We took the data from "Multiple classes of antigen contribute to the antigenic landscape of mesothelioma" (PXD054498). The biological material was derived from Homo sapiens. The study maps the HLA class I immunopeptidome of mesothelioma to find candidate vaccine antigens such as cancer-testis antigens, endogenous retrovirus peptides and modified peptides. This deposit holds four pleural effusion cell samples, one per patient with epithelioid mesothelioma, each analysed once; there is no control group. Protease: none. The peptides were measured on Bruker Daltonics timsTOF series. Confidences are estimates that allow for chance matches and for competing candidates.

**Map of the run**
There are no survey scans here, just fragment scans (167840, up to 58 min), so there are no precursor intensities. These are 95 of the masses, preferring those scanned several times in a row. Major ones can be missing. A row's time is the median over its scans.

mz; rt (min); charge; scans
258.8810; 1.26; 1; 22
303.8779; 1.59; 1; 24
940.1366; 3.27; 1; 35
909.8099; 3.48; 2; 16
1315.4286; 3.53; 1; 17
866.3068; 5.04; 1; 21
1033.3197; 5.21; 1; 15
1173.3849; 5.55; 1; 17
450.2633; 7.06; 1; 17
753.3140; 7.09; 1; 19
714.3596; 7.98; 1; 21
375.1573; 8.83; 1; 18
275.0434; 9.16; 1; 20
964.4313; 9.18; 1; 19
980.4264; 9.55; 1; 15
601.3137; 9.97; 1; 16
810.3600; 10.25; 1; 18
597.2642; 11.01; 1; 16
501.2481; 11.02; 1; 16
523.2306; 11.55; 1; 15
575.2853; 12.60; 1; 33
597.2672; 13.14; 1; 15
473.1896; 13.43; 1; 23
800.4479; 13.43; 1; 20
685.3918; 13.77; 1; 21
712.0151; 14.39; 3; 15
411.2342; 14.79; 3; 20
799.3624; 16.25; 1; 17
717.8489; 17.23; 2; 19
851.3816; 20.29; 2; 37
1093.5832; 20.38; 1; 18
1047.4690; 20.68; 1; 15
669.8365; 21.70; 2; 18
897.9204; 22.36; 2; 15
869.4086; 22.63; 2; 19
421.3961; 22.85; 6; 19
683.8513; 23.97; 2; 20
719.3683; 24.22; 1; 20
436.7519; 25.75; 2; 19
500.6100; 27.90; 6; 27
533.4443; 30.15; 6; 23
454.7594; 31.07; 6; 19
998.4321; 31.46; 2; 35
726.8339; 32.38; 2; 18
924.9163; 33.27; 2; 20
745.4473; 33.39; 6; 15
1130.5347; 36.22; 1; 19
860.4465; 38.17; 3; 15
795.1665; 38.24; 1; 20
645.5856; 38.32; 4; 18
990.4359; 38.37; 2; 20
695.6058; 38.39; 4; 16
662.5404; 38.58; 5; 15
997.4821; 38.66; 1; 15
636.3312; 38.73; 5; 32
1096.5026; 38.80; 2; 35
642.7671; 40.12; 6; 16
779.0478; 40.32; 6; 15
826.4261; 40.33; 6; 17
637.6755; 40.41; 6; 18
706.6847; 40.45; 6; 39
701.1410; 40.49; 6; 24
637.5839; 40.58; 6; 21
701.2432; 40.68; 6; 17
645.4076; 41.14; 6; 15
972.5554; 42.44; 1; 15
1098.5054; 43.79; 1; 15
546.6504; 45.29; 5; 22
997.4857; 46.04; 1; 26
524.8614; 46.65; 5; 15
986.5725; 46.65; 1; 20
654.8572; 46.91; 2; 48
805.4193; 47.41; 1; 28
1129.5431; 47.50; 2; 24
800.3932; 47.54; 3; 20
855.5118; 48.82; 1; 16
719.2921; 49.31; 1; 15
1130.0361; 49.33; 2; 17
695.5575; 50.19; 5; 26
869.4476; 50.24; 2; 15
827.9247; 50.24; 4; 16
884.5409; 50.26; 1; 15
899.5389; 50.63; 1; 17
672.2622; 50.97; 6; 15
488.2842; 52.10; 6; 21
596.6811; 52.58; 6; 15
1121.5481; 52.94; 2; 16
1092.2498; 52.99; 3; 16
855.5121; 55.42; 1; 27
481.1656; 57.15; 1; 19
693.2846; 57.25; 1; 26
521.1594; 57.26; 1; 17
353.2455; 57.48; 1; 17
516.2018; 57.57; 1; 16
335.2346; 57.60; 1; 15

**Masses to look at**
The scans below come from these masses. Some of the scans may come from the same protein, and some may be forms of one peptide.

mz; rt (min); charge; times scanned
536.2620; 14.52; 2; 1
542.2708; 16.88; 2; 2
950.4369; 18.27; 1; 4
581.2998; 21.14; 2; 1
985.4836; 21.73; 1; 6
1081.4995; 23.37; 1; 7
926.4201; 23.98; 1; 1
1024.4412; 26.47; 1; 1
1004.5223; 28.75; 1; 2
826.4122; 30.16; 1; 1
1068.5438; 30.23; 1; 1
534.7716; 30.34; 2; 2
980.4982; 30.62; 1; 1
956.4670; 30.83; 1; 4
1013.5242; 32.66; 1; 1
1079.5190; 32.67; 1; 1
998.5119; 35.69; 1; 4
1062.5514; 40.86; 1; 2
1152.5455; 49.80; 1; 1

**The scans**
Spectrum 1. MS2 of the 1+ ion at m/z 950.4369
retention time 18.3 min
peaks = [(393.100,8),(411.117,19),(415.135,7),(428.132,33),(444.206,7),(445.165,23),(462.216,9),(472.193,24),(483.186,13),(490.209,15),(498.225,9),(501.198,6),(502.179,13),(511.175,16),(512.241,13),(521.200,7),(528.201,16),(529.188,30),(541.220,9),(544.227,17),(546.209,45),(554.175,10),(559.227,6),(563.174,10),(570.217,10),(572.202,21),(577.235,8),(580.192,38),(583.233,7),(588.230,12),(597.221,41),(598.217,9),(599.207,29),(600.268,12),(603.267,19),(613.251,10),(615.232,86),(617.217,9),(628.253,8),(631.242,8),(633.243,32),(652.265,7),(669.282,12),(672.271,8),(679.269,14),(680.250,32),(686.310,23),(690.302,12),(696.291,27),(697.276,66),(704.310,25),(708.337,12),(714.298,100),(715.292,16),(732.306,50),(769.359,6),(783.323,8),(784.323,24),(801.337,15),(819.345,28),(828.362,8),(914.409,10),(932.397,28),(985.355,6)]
Sequences that fit: {"NQSDTSVSL": "firm"}
From: Centrosomal protein 43 (CEP43, O95684)
Annotated peaks:
428.132: b4-NH3
445.165: b4
528.201: b5-H2O
529.188: b5-NH3
546.209: b5
615.232: b6-H2O
633.243: b6
704.310: a7
708.337: y7
714.298: b7-H2O
715.292: b7-NH3
732.306: b7
801.337: b8-H2O
819.345: b8

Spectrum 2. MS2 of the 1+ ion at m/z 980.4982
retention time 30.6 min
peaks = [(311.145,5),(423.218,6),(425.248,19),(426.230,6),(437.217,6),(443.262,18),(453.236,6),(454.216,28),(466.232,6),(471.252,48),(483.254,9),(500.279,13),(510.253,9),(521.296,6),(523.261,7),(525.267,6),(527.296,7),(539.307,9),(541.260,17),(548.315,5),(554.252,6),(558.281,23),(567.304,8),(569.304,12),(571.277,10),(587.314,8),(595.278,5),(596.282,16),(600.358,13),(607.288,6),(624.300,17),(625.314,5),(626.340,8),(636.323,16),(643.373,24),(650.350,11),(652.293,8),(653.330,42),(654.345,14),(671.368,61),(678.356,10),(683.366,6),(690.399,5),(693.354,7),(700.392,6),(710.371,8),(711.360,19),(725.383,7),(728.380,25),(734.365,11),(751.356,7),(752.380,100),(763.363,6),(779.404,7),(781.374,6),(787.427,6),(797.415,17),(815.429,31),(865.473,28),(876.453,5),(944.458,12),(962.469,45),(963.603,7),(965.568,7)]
Sequences that fit: {"DLKNSLGSF": "firm"}
From: Mediator of RNA polymerase II transcription subunit 8 (MED8, Q96G25)
Annotated peaks:
423.218: y4
443.262: a4
453.236: b4-H2O
454.216: b4-NH3
471.252: b4
510.253: y5
541.260: b5-NH3
558.281: b5
607.288: y6-NH3
624.300: y6
625.314: y6 iso1
643.373: a6
654.345: b6-NH3
671.368: b6
700.392: a7
710.371: b7-H2O
711.360: b7-NH3
728.380: b7
734.365: y7-H2O
752.380: y7
787.427: a8
797.415: b8-H2O
815.429: b8
865.473: y8
962.469: precursor-H2O

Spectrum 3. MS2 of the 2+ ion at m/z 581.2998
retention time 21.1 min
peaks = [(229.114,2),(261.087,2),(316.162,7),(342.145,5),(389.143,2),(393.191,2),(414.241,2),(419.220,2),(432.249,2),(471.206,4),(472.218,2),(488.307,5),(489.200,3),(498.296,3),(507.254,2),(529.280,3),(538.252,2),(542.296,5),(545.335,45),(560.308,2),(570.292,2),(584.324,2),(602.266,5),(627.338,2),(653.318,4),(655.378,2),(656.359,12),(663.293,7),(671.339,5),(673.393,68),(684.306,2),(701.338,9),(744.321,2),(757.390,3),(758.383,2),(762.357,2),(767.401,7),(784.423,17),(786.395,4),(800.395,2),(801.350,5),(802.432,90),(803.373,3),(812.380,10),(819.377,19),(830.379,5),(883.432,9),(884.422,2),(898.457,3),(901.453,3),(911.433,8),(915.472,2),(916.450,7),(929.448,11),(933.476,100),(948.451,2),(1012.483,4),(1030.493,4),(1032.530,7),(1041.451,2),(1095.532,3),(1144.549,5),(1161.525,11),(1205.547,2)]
Sequences that fit: {"EVMEQGRVTI": "firm"}
From: DNA replication licensing factor MCM3 (MCM3, P25205)
Annotated peaks:
229.114: b2
261.087: internal ME
342.145: b3-H2O
389.143: internal MEQ
414.241: internal GRVT
488.307: y4
489.200: b4
545.335: y5
655.378: y6-H2O
656.359: y6-NH3
673.393: y6
784.423: y7-H2O
802.432: y7
812.380: b7-H2O
830.379: b7
901.453: a8
911.433: b8-H2O
915.472: y8-H2O
916.450: y8-NH3
929.448: b8
933.476: y8
1012.483: b9-H2O
1030.493: b9
1032.530: y9

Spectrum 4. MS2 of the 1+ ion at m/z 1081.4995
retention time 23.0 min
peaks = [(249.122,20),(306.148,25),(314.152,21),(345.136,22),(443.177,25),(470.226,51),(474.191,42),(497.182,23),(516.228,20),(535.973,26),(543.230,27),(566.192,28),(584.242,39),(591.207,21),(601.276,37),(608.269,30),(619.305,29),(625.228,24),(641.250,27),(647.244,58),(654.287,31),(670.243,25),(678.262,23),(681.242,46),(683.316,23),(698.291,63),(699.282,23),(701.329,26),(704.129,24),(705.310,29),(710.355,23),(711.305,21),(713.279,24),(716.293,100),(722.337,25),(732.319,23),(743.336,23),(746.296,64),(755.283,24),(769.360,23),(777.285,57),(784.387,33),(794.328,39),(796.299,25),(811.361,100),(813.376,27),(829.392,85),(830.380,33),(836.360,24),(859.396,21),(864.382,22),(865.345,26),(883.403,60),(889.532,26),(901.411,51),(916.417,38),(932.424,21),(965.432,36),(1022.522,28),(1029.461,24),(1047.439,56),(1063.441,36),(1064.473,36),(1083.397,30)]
Sequences that fit: {"DHHQEVIGF": "good", "AADSEIELAY": "speculative"}
From: Constitutive coactivator of PPAR-gamma-like protein 1 (FAM120A, Q9NZB2)
Annotated peaks for the leading candidate:
647.244: b5
746.296: b6
829.392: y7
859.396: b7
916.417: b8
1064.473: precursor-NH3

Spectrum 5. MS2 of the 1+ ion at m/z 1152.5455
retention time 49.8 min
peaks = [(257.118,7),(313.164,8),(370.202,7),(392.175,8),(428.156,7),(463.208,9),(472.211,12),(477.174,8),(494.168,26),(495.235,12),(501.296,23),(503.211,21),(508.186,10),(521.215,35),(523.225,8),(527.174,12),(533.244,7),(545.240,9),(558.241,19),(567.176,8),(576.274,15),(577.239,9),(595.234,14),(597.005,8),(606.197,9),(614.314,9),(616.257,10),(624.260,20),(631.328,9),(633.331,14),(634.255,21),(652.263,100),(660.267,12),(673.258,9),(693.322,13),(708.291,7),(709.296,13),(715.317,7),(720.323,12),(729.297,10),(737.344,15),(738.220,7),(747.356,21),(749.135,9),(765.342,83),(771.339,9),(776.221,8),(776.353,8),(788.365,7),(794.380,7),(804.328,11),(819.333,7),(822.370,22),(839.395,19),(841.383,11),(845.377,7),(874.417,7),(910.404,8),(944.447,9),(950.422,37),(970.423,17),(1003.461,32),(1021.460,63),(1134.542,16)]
Sequences that fit: {"EIYDMIGQAI": "firm"}
From: E3 ubiquitin-protein ligase UBR4 (UBR4, Q5T4S7)
Annotated peaks:
257.118: internal GQA
370.202: y4-H2O
392.175: internal IYD
501.296: y5
521.215: b4
523.225: internal IYDM
624.260: a5
634.255: b5-H2O
652.263: b5
737.344: a6
747.356: y7
765.342: b6
804.328: b7-H2O
822.370: b7
910.404: y8
950.422: b8
1003.461: b9-H2O
1021.460: b9
1134.542: precursor-H2O

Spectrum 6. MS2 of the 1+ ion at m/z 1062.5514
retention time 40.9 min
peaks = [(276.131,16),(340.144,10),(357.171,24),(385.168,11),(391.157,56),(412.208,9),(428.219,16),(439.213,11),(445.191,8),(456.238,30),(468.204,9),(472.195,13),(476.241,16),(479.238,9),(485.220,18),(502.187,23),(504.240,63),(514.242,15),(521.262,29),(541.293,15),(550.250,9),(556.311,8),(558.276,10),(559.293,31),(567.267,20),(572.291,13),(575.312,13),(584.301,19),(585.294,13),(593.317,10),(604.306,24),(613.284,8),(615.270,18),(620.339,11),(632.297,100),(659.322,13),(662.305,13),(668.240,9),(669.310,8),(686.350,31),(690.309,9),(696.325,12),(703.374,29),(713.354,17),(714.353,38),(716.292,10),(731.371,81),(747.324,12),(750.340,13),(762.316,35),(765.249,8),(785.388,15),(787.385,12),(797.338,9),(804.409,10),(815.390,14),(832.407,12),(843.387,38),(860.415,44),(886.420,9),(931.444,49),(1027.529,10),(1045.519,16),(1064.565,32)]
Sequences that fit: {"FQDLQVEAL": "good"}
From: E3 ubiquitin-protein ligase UBR4 (UBR4, Q5T4S7)
Annotated peaks:
276.131: b2
357.171: internal QDL
391.157: b3
456.238: internal DLQV
476.241: a4
504.240: b4
541.293: y5-H2O
604.306: a5
615.270: b5-NH3
632.297: b5
703.374: a6
713.354: b6-H2O
731.371: b6
832.407: a7
843.387: b7-NH3
860.415: b7
931.444: b8
1045.519: precursor-NH3

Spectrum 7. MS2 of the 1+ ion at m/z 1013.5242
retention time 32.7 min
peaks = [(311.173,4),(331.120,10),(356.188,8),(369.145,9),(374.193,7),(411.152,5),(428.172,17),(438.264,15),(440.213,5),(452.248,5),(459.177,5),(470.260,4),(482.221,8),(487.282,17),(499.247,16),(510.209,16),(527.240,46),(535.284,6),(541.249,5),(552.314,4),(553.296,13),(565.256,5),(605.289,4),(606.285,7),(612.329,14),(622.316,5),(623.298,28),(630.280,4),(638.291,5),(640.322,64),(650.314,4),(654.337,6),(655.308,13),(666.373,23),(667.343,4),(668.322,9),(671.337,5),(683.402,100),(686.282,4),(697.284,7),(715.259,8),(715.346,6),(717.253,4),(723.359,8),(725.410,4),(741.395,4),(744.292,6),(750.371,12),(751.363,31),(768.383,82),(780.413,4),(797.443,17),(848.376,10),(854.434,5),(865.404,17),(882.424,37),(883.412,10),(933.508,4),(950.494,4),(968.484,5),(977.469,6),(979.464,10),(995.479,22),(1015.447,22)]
Sequences that fit: {"SENPVLQNI": "firm"}
From: Peptidylprolyl isomerase domain and WD repeat-containing protein 1 (PPWD1, Q96BP3)
Annotated peaks:
311.173: internal NPV
331.120: b3
356.188: y3-H2O
428.172: b4
438.264: internal PVLQ
440.213: internal ENPV
470.260: y4-NH3
487.282: y4
499.247: a5
510.209: b5-NH3
527.240: b5
552.314: internal PVLQN
612.329: a6
622.316: b6-H2O
623.298: b6-NH3
640.322: b6
666.373: y6-NH3
683.402: y6
750.371: b7-H2O
768.383: b7
780.413: y7-NH3
797.443: y7
854.434: a8
865.404: b8-NH3
882.424: b8

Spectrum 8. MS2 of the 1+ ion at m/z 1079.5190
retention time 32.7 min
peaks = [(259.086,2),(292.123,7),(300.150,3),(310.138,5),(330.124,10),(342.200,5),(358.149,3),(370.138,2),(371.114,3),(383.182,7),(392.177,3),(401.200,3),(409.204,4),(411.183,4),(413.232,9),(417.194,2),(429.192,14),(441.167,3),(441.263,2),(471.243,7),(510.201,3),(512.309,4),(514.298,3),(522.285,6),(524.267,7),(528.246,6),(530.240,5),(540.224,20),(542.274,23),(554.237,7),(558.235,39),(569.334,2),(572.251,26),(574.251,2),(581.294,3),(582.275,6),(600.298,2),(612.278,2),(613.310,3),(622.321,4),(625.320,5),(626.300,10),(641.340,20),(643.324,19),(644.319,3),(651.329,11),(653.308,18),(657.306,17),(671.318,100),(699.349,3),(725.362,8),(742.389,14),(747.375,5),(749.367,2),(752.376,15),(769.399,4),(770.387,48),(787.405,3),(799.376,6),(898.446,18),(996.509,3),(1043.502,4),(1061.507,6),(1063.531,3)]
Sequences that fit: {"EEAVELVQY": "firm"}
From: DNA replication licensing factor MCM3 (MCM3, P25205)
Annotated peaks:
259.086: b2
292.123: y2-H2O
300.150: internal EAV
310.138: y2
330.124: b3
342.200: internal VEL
401.200: a4
409.204: y3
411.183: b4-H2O
413.232: internal AVEL
429.192: b4
441.263: internal VELV
522.285: y4
530.240: a5
540.224: b5-H2O
558.235: b5
643.324: a6
644.319: a6 iso1
651.329: y5
653.308: b6-H2O
671.318: b6
742.389: a7
752.376: b7-H2O
770.387: b7
898.446: b8
1061.507: precursor-H2O

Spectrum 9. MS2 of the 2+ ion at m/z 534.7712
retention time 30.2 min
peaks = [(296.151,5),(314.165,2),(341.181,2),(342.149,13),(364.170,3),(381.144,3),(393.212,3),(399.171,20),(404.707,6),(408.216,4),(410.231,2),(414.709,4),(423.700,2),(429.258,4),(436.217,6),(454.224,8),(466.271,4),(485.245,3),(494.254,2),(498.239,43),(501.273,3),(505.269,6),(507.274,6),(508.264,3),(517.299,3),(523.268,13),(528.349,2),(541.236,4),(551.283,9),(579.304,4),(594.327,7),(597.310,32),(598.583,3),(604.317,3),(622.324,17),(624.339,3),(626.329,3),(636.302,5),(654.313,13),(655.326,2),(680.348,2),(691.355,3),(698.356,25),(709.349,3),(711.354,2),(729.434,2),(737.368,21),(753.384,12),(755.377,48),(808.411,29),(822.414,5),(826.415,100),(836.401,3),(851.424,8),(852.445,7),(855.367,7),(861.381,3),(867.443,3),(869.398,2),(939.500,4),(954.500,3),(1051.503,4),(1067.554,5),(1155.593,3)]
Sequences that fit: {"EIAGTVVGHW": "firm"}
From: Constitutive coactivator of PPAR-gamma-like protein 1 (FAM120A, Q9NZB2)
Annotated peaks:
296.151: b3-H2O
314.165: b3
342.149: y2
399.171: y3
404.707: y8-H2O++
454.224: b5-H2O
498.239: y4
597.310: y5
680.348: y6-H2O
698.356: y6
737.368: y7-H2O
755.377: y7
808.411: y8-H2O
826.415: y8
939.500: y9

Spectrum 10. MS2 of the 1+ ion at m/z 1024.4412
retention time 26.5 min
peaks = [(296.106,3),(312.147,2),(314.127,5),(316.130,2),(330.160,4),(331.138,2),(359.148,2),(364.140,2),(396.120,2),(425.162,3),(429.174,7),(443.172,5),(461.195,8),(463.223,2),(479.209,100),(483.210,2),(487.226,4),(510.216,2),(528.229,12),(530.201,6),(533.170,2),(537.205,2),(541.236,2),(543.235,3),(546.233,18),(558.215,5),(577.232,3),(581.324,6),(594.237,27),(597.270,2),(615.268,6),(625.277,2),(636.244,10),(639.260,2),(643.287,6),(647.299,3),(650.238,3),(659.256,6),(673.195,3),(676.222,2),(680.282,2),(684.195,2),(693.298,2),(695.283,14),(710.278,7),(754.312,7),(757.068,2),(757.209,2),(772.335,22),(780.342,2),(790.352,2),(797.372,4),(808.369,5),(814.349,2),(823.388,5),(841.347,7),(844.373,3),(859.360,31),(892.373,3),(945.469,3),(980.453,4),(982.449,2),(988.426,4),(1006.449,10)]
Sequences that fit: {"SEITDPESF": "firm"}
From: E3 ubiquitin-protein ligase UBR4 (UBR4, Q5T4S7)
Annotated peaks:
314.127: internal TDP
330.160: b3
443.172: internal TDPE
461.195: y4-H2O
479.209: y4
528.229: b5-H2O
546.233: b5
594.237: y5
625.277: b6-H2O
643.287: b6
695.283: y6
754.312: b7-H2O
772.335: b7
790.352: y7-H2O
808.369: y7
841.347: b8-H2O
859.360: b8

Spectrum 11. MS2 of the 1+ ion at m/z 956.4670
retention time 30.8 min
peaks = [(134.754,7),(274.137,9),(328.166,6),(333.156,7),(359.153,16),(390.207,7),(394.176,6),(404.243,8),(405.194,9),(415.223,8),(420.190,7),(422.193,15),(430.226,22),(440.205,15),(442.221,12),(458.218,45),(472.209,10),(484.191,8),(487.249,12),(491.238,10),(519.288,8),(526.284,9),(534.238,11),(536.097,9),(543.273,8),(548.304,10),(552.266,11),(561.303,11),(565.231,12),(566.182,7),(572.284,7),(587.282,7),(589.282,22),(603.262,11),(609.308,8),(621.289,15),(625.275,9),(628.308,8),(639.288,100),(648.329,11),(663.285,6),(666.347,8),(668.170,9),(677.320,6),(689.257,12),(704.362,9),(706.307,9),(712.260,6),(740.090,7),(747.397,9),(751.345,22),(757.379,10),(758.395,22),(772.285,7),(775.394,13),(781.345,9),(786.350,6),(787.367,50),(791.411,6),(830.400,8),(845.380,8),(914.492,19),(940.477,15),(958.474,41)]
Sequences that fit: {"VAFPSSSVY": "firm"}
From: DNA replication licensing factor MCM3 (MCM3, P25205)
Annotated peaks:
274.137: internal SSV
359.153: internal PSSS
415.223: b4
458.218: internal PSSSV
589.282: b6
621.289: y6-H2O
639.288: y6
747.397: a8
757.379: b8-H2O
775.394: b8
786.350: y7

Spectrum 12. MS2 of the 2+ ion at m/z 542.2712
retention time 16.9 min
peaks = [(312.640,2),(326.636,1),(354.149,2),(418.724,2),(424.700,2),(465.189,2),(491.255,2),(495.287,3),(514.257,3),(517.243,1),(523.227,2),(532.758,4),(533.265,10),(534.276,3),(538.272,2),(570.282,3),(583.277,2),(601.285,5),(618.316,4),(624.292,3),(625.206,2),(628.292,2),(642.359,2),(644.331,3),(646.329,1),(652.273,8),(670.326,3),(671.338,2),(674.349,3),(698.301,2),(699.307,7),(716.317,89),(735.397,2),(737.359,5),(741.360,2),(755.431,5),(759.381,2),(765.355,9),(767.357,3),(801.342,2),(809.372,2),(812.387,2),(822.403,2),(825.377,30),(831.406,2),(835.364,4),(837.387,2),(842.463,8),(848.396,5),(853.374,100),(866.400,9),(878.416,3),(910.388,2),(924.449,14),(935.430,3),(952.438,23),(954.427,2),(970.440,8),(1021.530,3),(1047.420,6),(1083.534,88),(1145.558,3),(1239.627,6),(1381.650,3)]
Sequences that fit: {"DREISDHVL": "firm"}
From: DNA replication licensing factor MCM3 (MCM3, P25205)
Annotated peaks:
514.257: b4
533.265: precursor-H2O++
570.282: y5
583.277: b5-H2O
601.285: b5
698.301: b6-H2O
716.317: b6
812.387: y7
825.377: a7
835.364: b7-H2O
853.374: b7
924.449: a8
935.430: b8-NH3
952.438: b8
1083.534: precursor

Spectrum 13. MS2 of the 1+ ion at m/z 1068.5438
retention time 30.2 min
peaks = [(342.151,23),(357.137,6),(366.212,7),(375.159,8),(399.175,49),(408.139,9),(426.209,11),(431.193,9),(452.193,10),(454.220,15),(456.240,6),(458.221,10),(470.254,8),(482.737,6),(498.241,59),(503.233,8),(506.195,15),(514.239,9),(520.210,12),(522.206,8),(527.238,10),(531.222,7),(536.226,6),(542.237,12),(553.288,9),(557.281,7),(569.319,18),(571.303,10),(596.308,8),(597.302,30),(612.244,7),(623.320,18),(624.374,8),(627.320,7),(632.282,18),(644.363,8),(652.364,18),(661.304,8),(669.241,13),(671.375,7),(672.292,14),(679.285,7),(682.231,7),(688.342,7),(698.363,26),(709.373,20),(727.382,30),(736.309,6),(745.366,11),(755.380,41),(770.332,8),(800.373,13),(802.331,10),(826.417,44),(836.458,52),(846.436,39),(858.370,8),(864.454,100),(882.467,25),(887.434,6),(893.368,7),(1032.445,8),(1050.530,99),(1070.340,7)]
Same neutral mass as scan 9, in a different charge state and at about the same time. The peaks in common include scan 9's y2, y3, y4, y5, y6, y7 and y8.
Sequences that fit: {"EIAGTVVGHW": "firm"}
From: Constitutive coactivator of PPAR-gamma-like protein 1 (FAM120A, Q9NZB2)
Annotated peaks:
342.151: y2
399.175: y3
454.220: b5-H2O
498.241: y4
553.288: b6-H2O
571.303: b6
597.302: y5
652.364: b7-H2O
698.363: y6
709.373: b8-H2O
727.382: b8
755.380: y7
826.417: y8
836.458: a9
846.436: b9-H2O
864.454: b9
1050.530: precursor-H2O

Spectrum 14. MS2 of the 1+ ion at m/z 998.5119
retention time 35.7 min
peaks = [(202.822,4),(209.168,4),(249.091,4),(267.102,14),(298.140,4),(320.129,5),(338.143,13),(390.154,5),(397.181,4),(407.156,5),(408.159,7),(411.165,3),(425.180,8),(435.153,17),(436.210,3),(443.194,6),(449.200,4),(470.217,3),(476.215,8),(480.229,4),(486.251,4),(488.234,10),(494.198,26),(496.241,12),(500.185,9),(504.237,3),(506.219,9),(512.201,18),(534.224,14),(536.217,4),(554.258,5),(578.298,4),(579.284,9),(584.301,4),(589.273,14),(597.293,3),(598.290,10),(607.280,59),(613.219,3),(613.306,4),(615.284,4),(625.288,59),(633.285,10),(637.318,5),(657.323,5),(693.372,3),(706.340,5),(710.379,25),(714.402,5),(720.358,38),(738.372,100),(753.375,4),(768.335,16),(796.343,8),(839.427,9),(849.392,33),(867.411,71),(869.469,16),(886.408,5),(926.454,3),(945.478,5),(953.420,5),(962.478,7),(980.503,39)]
Sequences that fit: {"EHASSLLEL": "firm"}
From: E3 ubiquitin-protein ligase UBR4 (UBR4, Q5T4S7)
Annotated peaks:
267.102: b2
338.143: b3
397.181: a4
407.156: b4-H2O
425.180: b4
494.198: b5-H2O
512.201: b5
597.293: a6
607.280: b6-H2O
625.288: b6
710.379: a7
714.402: y7-H2O
720.358: b7-H2O
738.372: b7
839.427: a8
849.392: b8-H2O
867.411: b8
869.469: y8
980.503: precursor-H2O

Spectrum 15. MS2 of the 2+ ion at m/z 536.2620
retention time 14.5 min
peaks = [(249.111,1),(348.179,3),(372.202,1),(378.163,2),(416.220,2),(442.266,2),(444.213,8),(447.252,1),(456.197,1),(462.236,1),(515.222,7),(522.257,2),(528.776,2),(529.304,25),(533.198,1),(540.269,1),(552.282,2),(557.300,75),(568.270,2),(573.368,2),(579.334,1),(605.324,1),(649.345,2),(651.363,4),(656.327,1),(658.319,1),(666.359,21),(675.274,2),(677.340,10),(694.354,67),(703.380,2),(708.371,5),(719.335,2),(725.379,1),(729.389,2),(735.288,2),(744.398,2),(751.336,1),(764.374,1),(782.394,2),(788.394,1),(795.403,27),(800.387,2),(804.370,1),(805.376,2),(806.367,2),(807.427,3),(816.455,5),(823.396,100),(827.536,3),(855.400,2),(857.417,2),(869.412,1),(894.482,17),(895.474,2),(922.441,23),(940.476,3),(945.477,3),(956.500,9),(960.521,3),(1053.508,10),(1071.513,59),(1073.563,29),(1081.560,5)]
Sequences that fit: {"DRTAIHEVM": "firm"}
From: DNA replication licensing factor MCM3 (MCM3, P25205) (or a close relative)
Annotated peaks:
249.111: y4-H2O++
378.163: y3
416.220: a4
442.266: internal RTAI
444.213: b4
515.222: y4
529.304: a5
540.269: b5-NH3
557.300: b5
666.359: a6
677.340: b6-NH3
694.354: b6
782.394: y7-H2O
795.403: a7
800.387: y7
805.376: b7-H2O
806.367: b7-NH3
823.396: b7
956.500: y8
1071.513: precursor

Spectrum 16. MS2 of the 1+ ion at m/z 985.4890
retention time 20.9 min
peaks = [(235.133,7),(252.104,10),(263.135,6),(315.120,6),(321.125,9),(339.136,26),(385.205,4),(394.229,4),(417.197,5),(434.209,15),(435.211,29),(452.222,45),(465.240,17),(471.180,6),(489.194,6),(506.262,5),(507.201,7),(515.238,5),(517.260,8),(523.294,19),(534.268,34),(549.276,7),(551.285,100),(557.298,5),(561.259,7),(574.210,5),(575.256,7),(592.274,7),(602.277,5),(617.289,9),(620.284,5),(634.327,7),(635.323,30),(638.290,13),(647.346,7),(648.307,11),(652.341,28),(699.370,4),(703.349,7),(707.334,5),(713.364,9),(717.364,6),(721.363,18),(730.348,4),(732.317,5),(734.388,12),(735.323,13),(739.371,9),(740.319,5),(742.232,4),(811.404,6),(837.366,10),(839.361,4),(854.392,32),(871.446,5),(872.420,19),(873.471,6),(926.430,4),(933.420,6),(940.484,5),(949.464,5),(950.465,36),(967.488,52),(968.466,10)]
Sequences that fit: {"NHSLVTSDL": "firm"}
From: E3 ubiquitin-protein ligase UBR4 (UBR4, Q5T4S7)
Annotated peaks:
252.104: b2
339.136: b3
417.197: y4-H2O
434.209: b4-H2O
435.211: y4
452.222: b4
523.294: a5
534.268: y5
551.285: b5
634.327: b6-H2O
635.323: b6-NH3
647.346: y6
652.341: b6
721.363: b7-H2O
734.388: y7
739.371: b7
837.366: b8-NH3
854.392: b8
871.446: y8
967.488: precursor-H2O
968.466: precursor-NH3

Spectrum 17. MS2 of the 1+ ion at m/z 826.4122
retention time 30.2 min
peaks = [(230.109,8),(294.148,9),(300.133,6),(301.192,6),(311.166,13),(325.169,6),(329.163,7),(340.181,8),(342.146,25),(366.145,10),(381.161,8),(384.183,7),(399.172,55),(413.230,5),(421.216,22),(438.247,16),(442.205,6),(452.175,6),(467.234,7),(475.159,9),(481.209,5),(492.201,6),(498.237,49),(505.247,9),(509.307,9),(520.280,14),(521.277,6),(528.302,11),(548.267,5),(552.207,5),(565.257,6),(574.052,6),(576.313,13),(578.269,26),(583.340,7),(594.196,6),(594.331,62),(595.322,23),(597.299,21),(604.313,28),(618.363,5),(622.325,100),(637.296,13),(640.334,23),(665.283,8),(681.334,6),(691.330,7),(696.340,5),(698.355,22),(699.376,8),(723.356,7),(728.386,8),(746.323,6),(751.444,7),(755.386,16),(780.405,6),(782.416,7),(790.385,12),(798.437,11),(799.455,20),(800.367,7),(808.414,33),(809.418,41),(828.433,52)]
Compared with scan 9, this peptide measures about 242.12 Da lighter. Recurring here: that scan's y2, y3, y4, y5, y6 and y7.
Sequences that fit: {"AGTVVGHW": "firm"}
From: Constitutive coactivator of PPAR-gamma-like protein 1 (FAM120A, Q9NZB2)
Annotated peaks:
230.109: b3
294.148: internal VGH
311.166: b4-H2O
342.146: y2
381.161: y3-H2O
399.172: y3
498.237: y4
594.331: a7
597.299: y5
604.313: b7-H2O
622.325: b7
698.355: y6
755.386: y7
808.414: precursor-H2O

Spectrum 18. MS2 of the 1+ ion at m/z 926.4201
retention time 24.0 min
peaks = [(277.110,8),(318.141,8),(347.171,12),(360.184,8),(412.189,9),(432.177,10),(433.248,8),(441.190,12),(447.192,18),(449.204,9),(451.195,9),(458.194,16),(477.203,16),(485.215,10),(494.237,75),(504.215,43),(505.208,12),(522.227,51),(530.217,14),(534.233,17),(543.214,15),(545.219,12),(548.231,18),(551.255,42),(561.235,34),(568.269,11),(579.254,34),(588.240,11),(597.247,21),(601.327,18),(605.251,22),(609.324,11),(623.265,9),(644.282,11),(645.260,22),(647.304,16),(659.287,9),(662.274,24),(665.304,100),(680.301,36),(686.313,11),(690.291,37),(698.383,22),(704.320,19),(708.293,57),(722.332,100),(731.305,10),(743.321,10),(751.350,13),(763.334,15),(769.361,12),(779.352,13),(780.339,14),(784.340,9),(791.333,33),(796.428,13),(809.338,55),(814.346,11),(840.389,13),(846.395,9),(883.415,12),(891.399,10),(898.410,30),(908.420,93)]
Sequences that fit: {"FGGPYGETV": "firm"}
From: Constitutive coactivator of PPAR-gamma-like protein 1 (FAM120A, Q9NZB2)
Annotated peaks:
318.141: internal GPY
494.237: a5
504.215: b5-H2O
522.227: b5
548.231: internal PYGET
551.255: a6
561.235: b6-H2O
568.269: y5
579.254: b6
647.304: y6-H2O
665.304: y6
680.301: a7
690.291: b7-H2O
704.320: y7-H2O
708.293: b7
722.332: y7
779.352: y8
791.333: b8-H2O
809.338: b8
908.420: precursor-H2O

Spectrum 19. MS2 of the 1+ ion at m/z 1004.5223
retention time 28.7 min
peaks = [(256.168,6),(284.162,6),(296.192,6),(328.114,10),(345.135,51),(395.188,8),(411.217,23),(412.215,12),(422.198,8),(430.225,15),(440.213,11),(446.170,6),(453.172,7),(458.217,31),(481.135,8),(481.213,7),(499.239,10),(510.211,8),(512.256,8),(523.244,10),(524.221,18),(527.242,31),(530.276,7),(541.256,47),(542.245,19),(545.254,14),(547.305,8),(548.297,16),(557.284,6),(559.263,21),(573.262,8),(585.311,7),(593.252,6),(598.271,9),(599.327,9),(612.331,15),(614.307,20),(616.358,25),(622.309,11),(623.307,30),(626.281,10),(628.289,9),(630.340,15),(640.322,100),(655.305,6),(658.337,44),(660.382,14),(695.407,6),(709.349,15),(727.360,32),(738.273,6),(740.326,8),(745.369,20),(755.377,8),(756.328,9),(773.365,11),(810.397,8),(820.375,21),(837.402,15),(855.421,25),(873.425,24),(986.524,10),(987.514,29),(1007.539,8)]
Sequences that fit: {"TQDLTVSQL": "firm"}
From: Centrosomal protein 43 (CEP43, O95684)
Annotated peaks:
345.135: b3
430.225: a4
440.213: b4-H2O
458.217: b4
530.276: y5-NH3
541.256: b5-H2O
542.245: b5-NH3
547.305: y5
559.263: b5
630.340: a6
640.322: b6-H2O
658.337: b6
660.382: y6
727.360: b7-H2O
745.369: b7
855.421: b8-H2O
873.425: b8
986.524: precursor-H2O
987.514: precursor-NH3

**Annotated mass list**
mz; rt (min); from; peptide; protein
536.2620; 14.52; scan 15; DRTAIHEVM; MCM3 (or a close relative)
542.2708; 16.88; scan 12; DREISDHVL; MCM3
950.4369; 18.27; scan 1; NQSDTSVSL; CEP43
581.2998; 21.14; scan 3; EVMEQGRVTI; MCM3
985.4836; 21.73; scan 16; NHSLVTSDL; UBR4
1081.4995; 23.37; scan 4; DHHQEVIGF; FAM120A
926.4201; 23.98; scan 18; FGGPYGETV; FAM120A
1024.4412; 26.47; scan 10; SEITDPESF; UBR4
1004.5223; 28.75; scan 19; TQDLTVSQL; CEP43
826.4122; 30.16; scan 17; AGTVVGHW; FAM120A
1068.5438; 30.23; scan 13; EIAGTVVGHW; FAM120A
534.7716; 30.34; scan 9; EIAGTVVGHW; FAM120A
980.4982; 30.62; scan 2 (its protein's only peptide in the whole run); DLKNSLGSF; MED8 (rests on one peptide)
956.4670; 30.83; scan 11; VAFPSSSVY; MCM3
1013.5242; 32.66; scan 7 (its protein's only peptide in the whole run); SENPVLQNI; PPWD1 (rests on one peptide)
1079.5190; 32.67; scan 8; EEAVELVQY; MCM3
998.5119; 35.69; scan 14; EHASSLLEL; UBR4
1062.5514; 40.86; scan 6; FQDLQVEAL; UBR4
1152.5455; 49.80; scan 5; EIYDMIGQAI; UBR4

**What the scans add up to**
- Scans 1 and 19: 2 peptides of Centrosomal protein 43 (CEP43, O95684). These scans cover residues 200-208 and 380-388 of its 399 residues.
- Scans 3, 8, 11, 12 and 15: 5 peptides of DNA replication licensing factor MCM3 (MCM3, P25205). These scans cover residues 166-174, 418-433, 494-502 and 643-651 of its 808 residues. 1 of the peptides could also come from a close relative.
- Scans 4, 9, 13, 17 and 18: 4 peptides of Constitutive coactivator of PPAR-gamma-like protein 1 (FAM120A, Q9NZB2). These scans cover residues 165-173, 894-902 and 948-957 of its 1118 residues.
- Scans 5, 6, 10, 14 and 16: 5 peptides of E3 ubiquitin-protein ligase UBR4 (UBR4, Q5T4S7). These scans cover residues 383-392, 488-496, 714-722, 1066-1074 and 5166-5174 of its 5183 residues.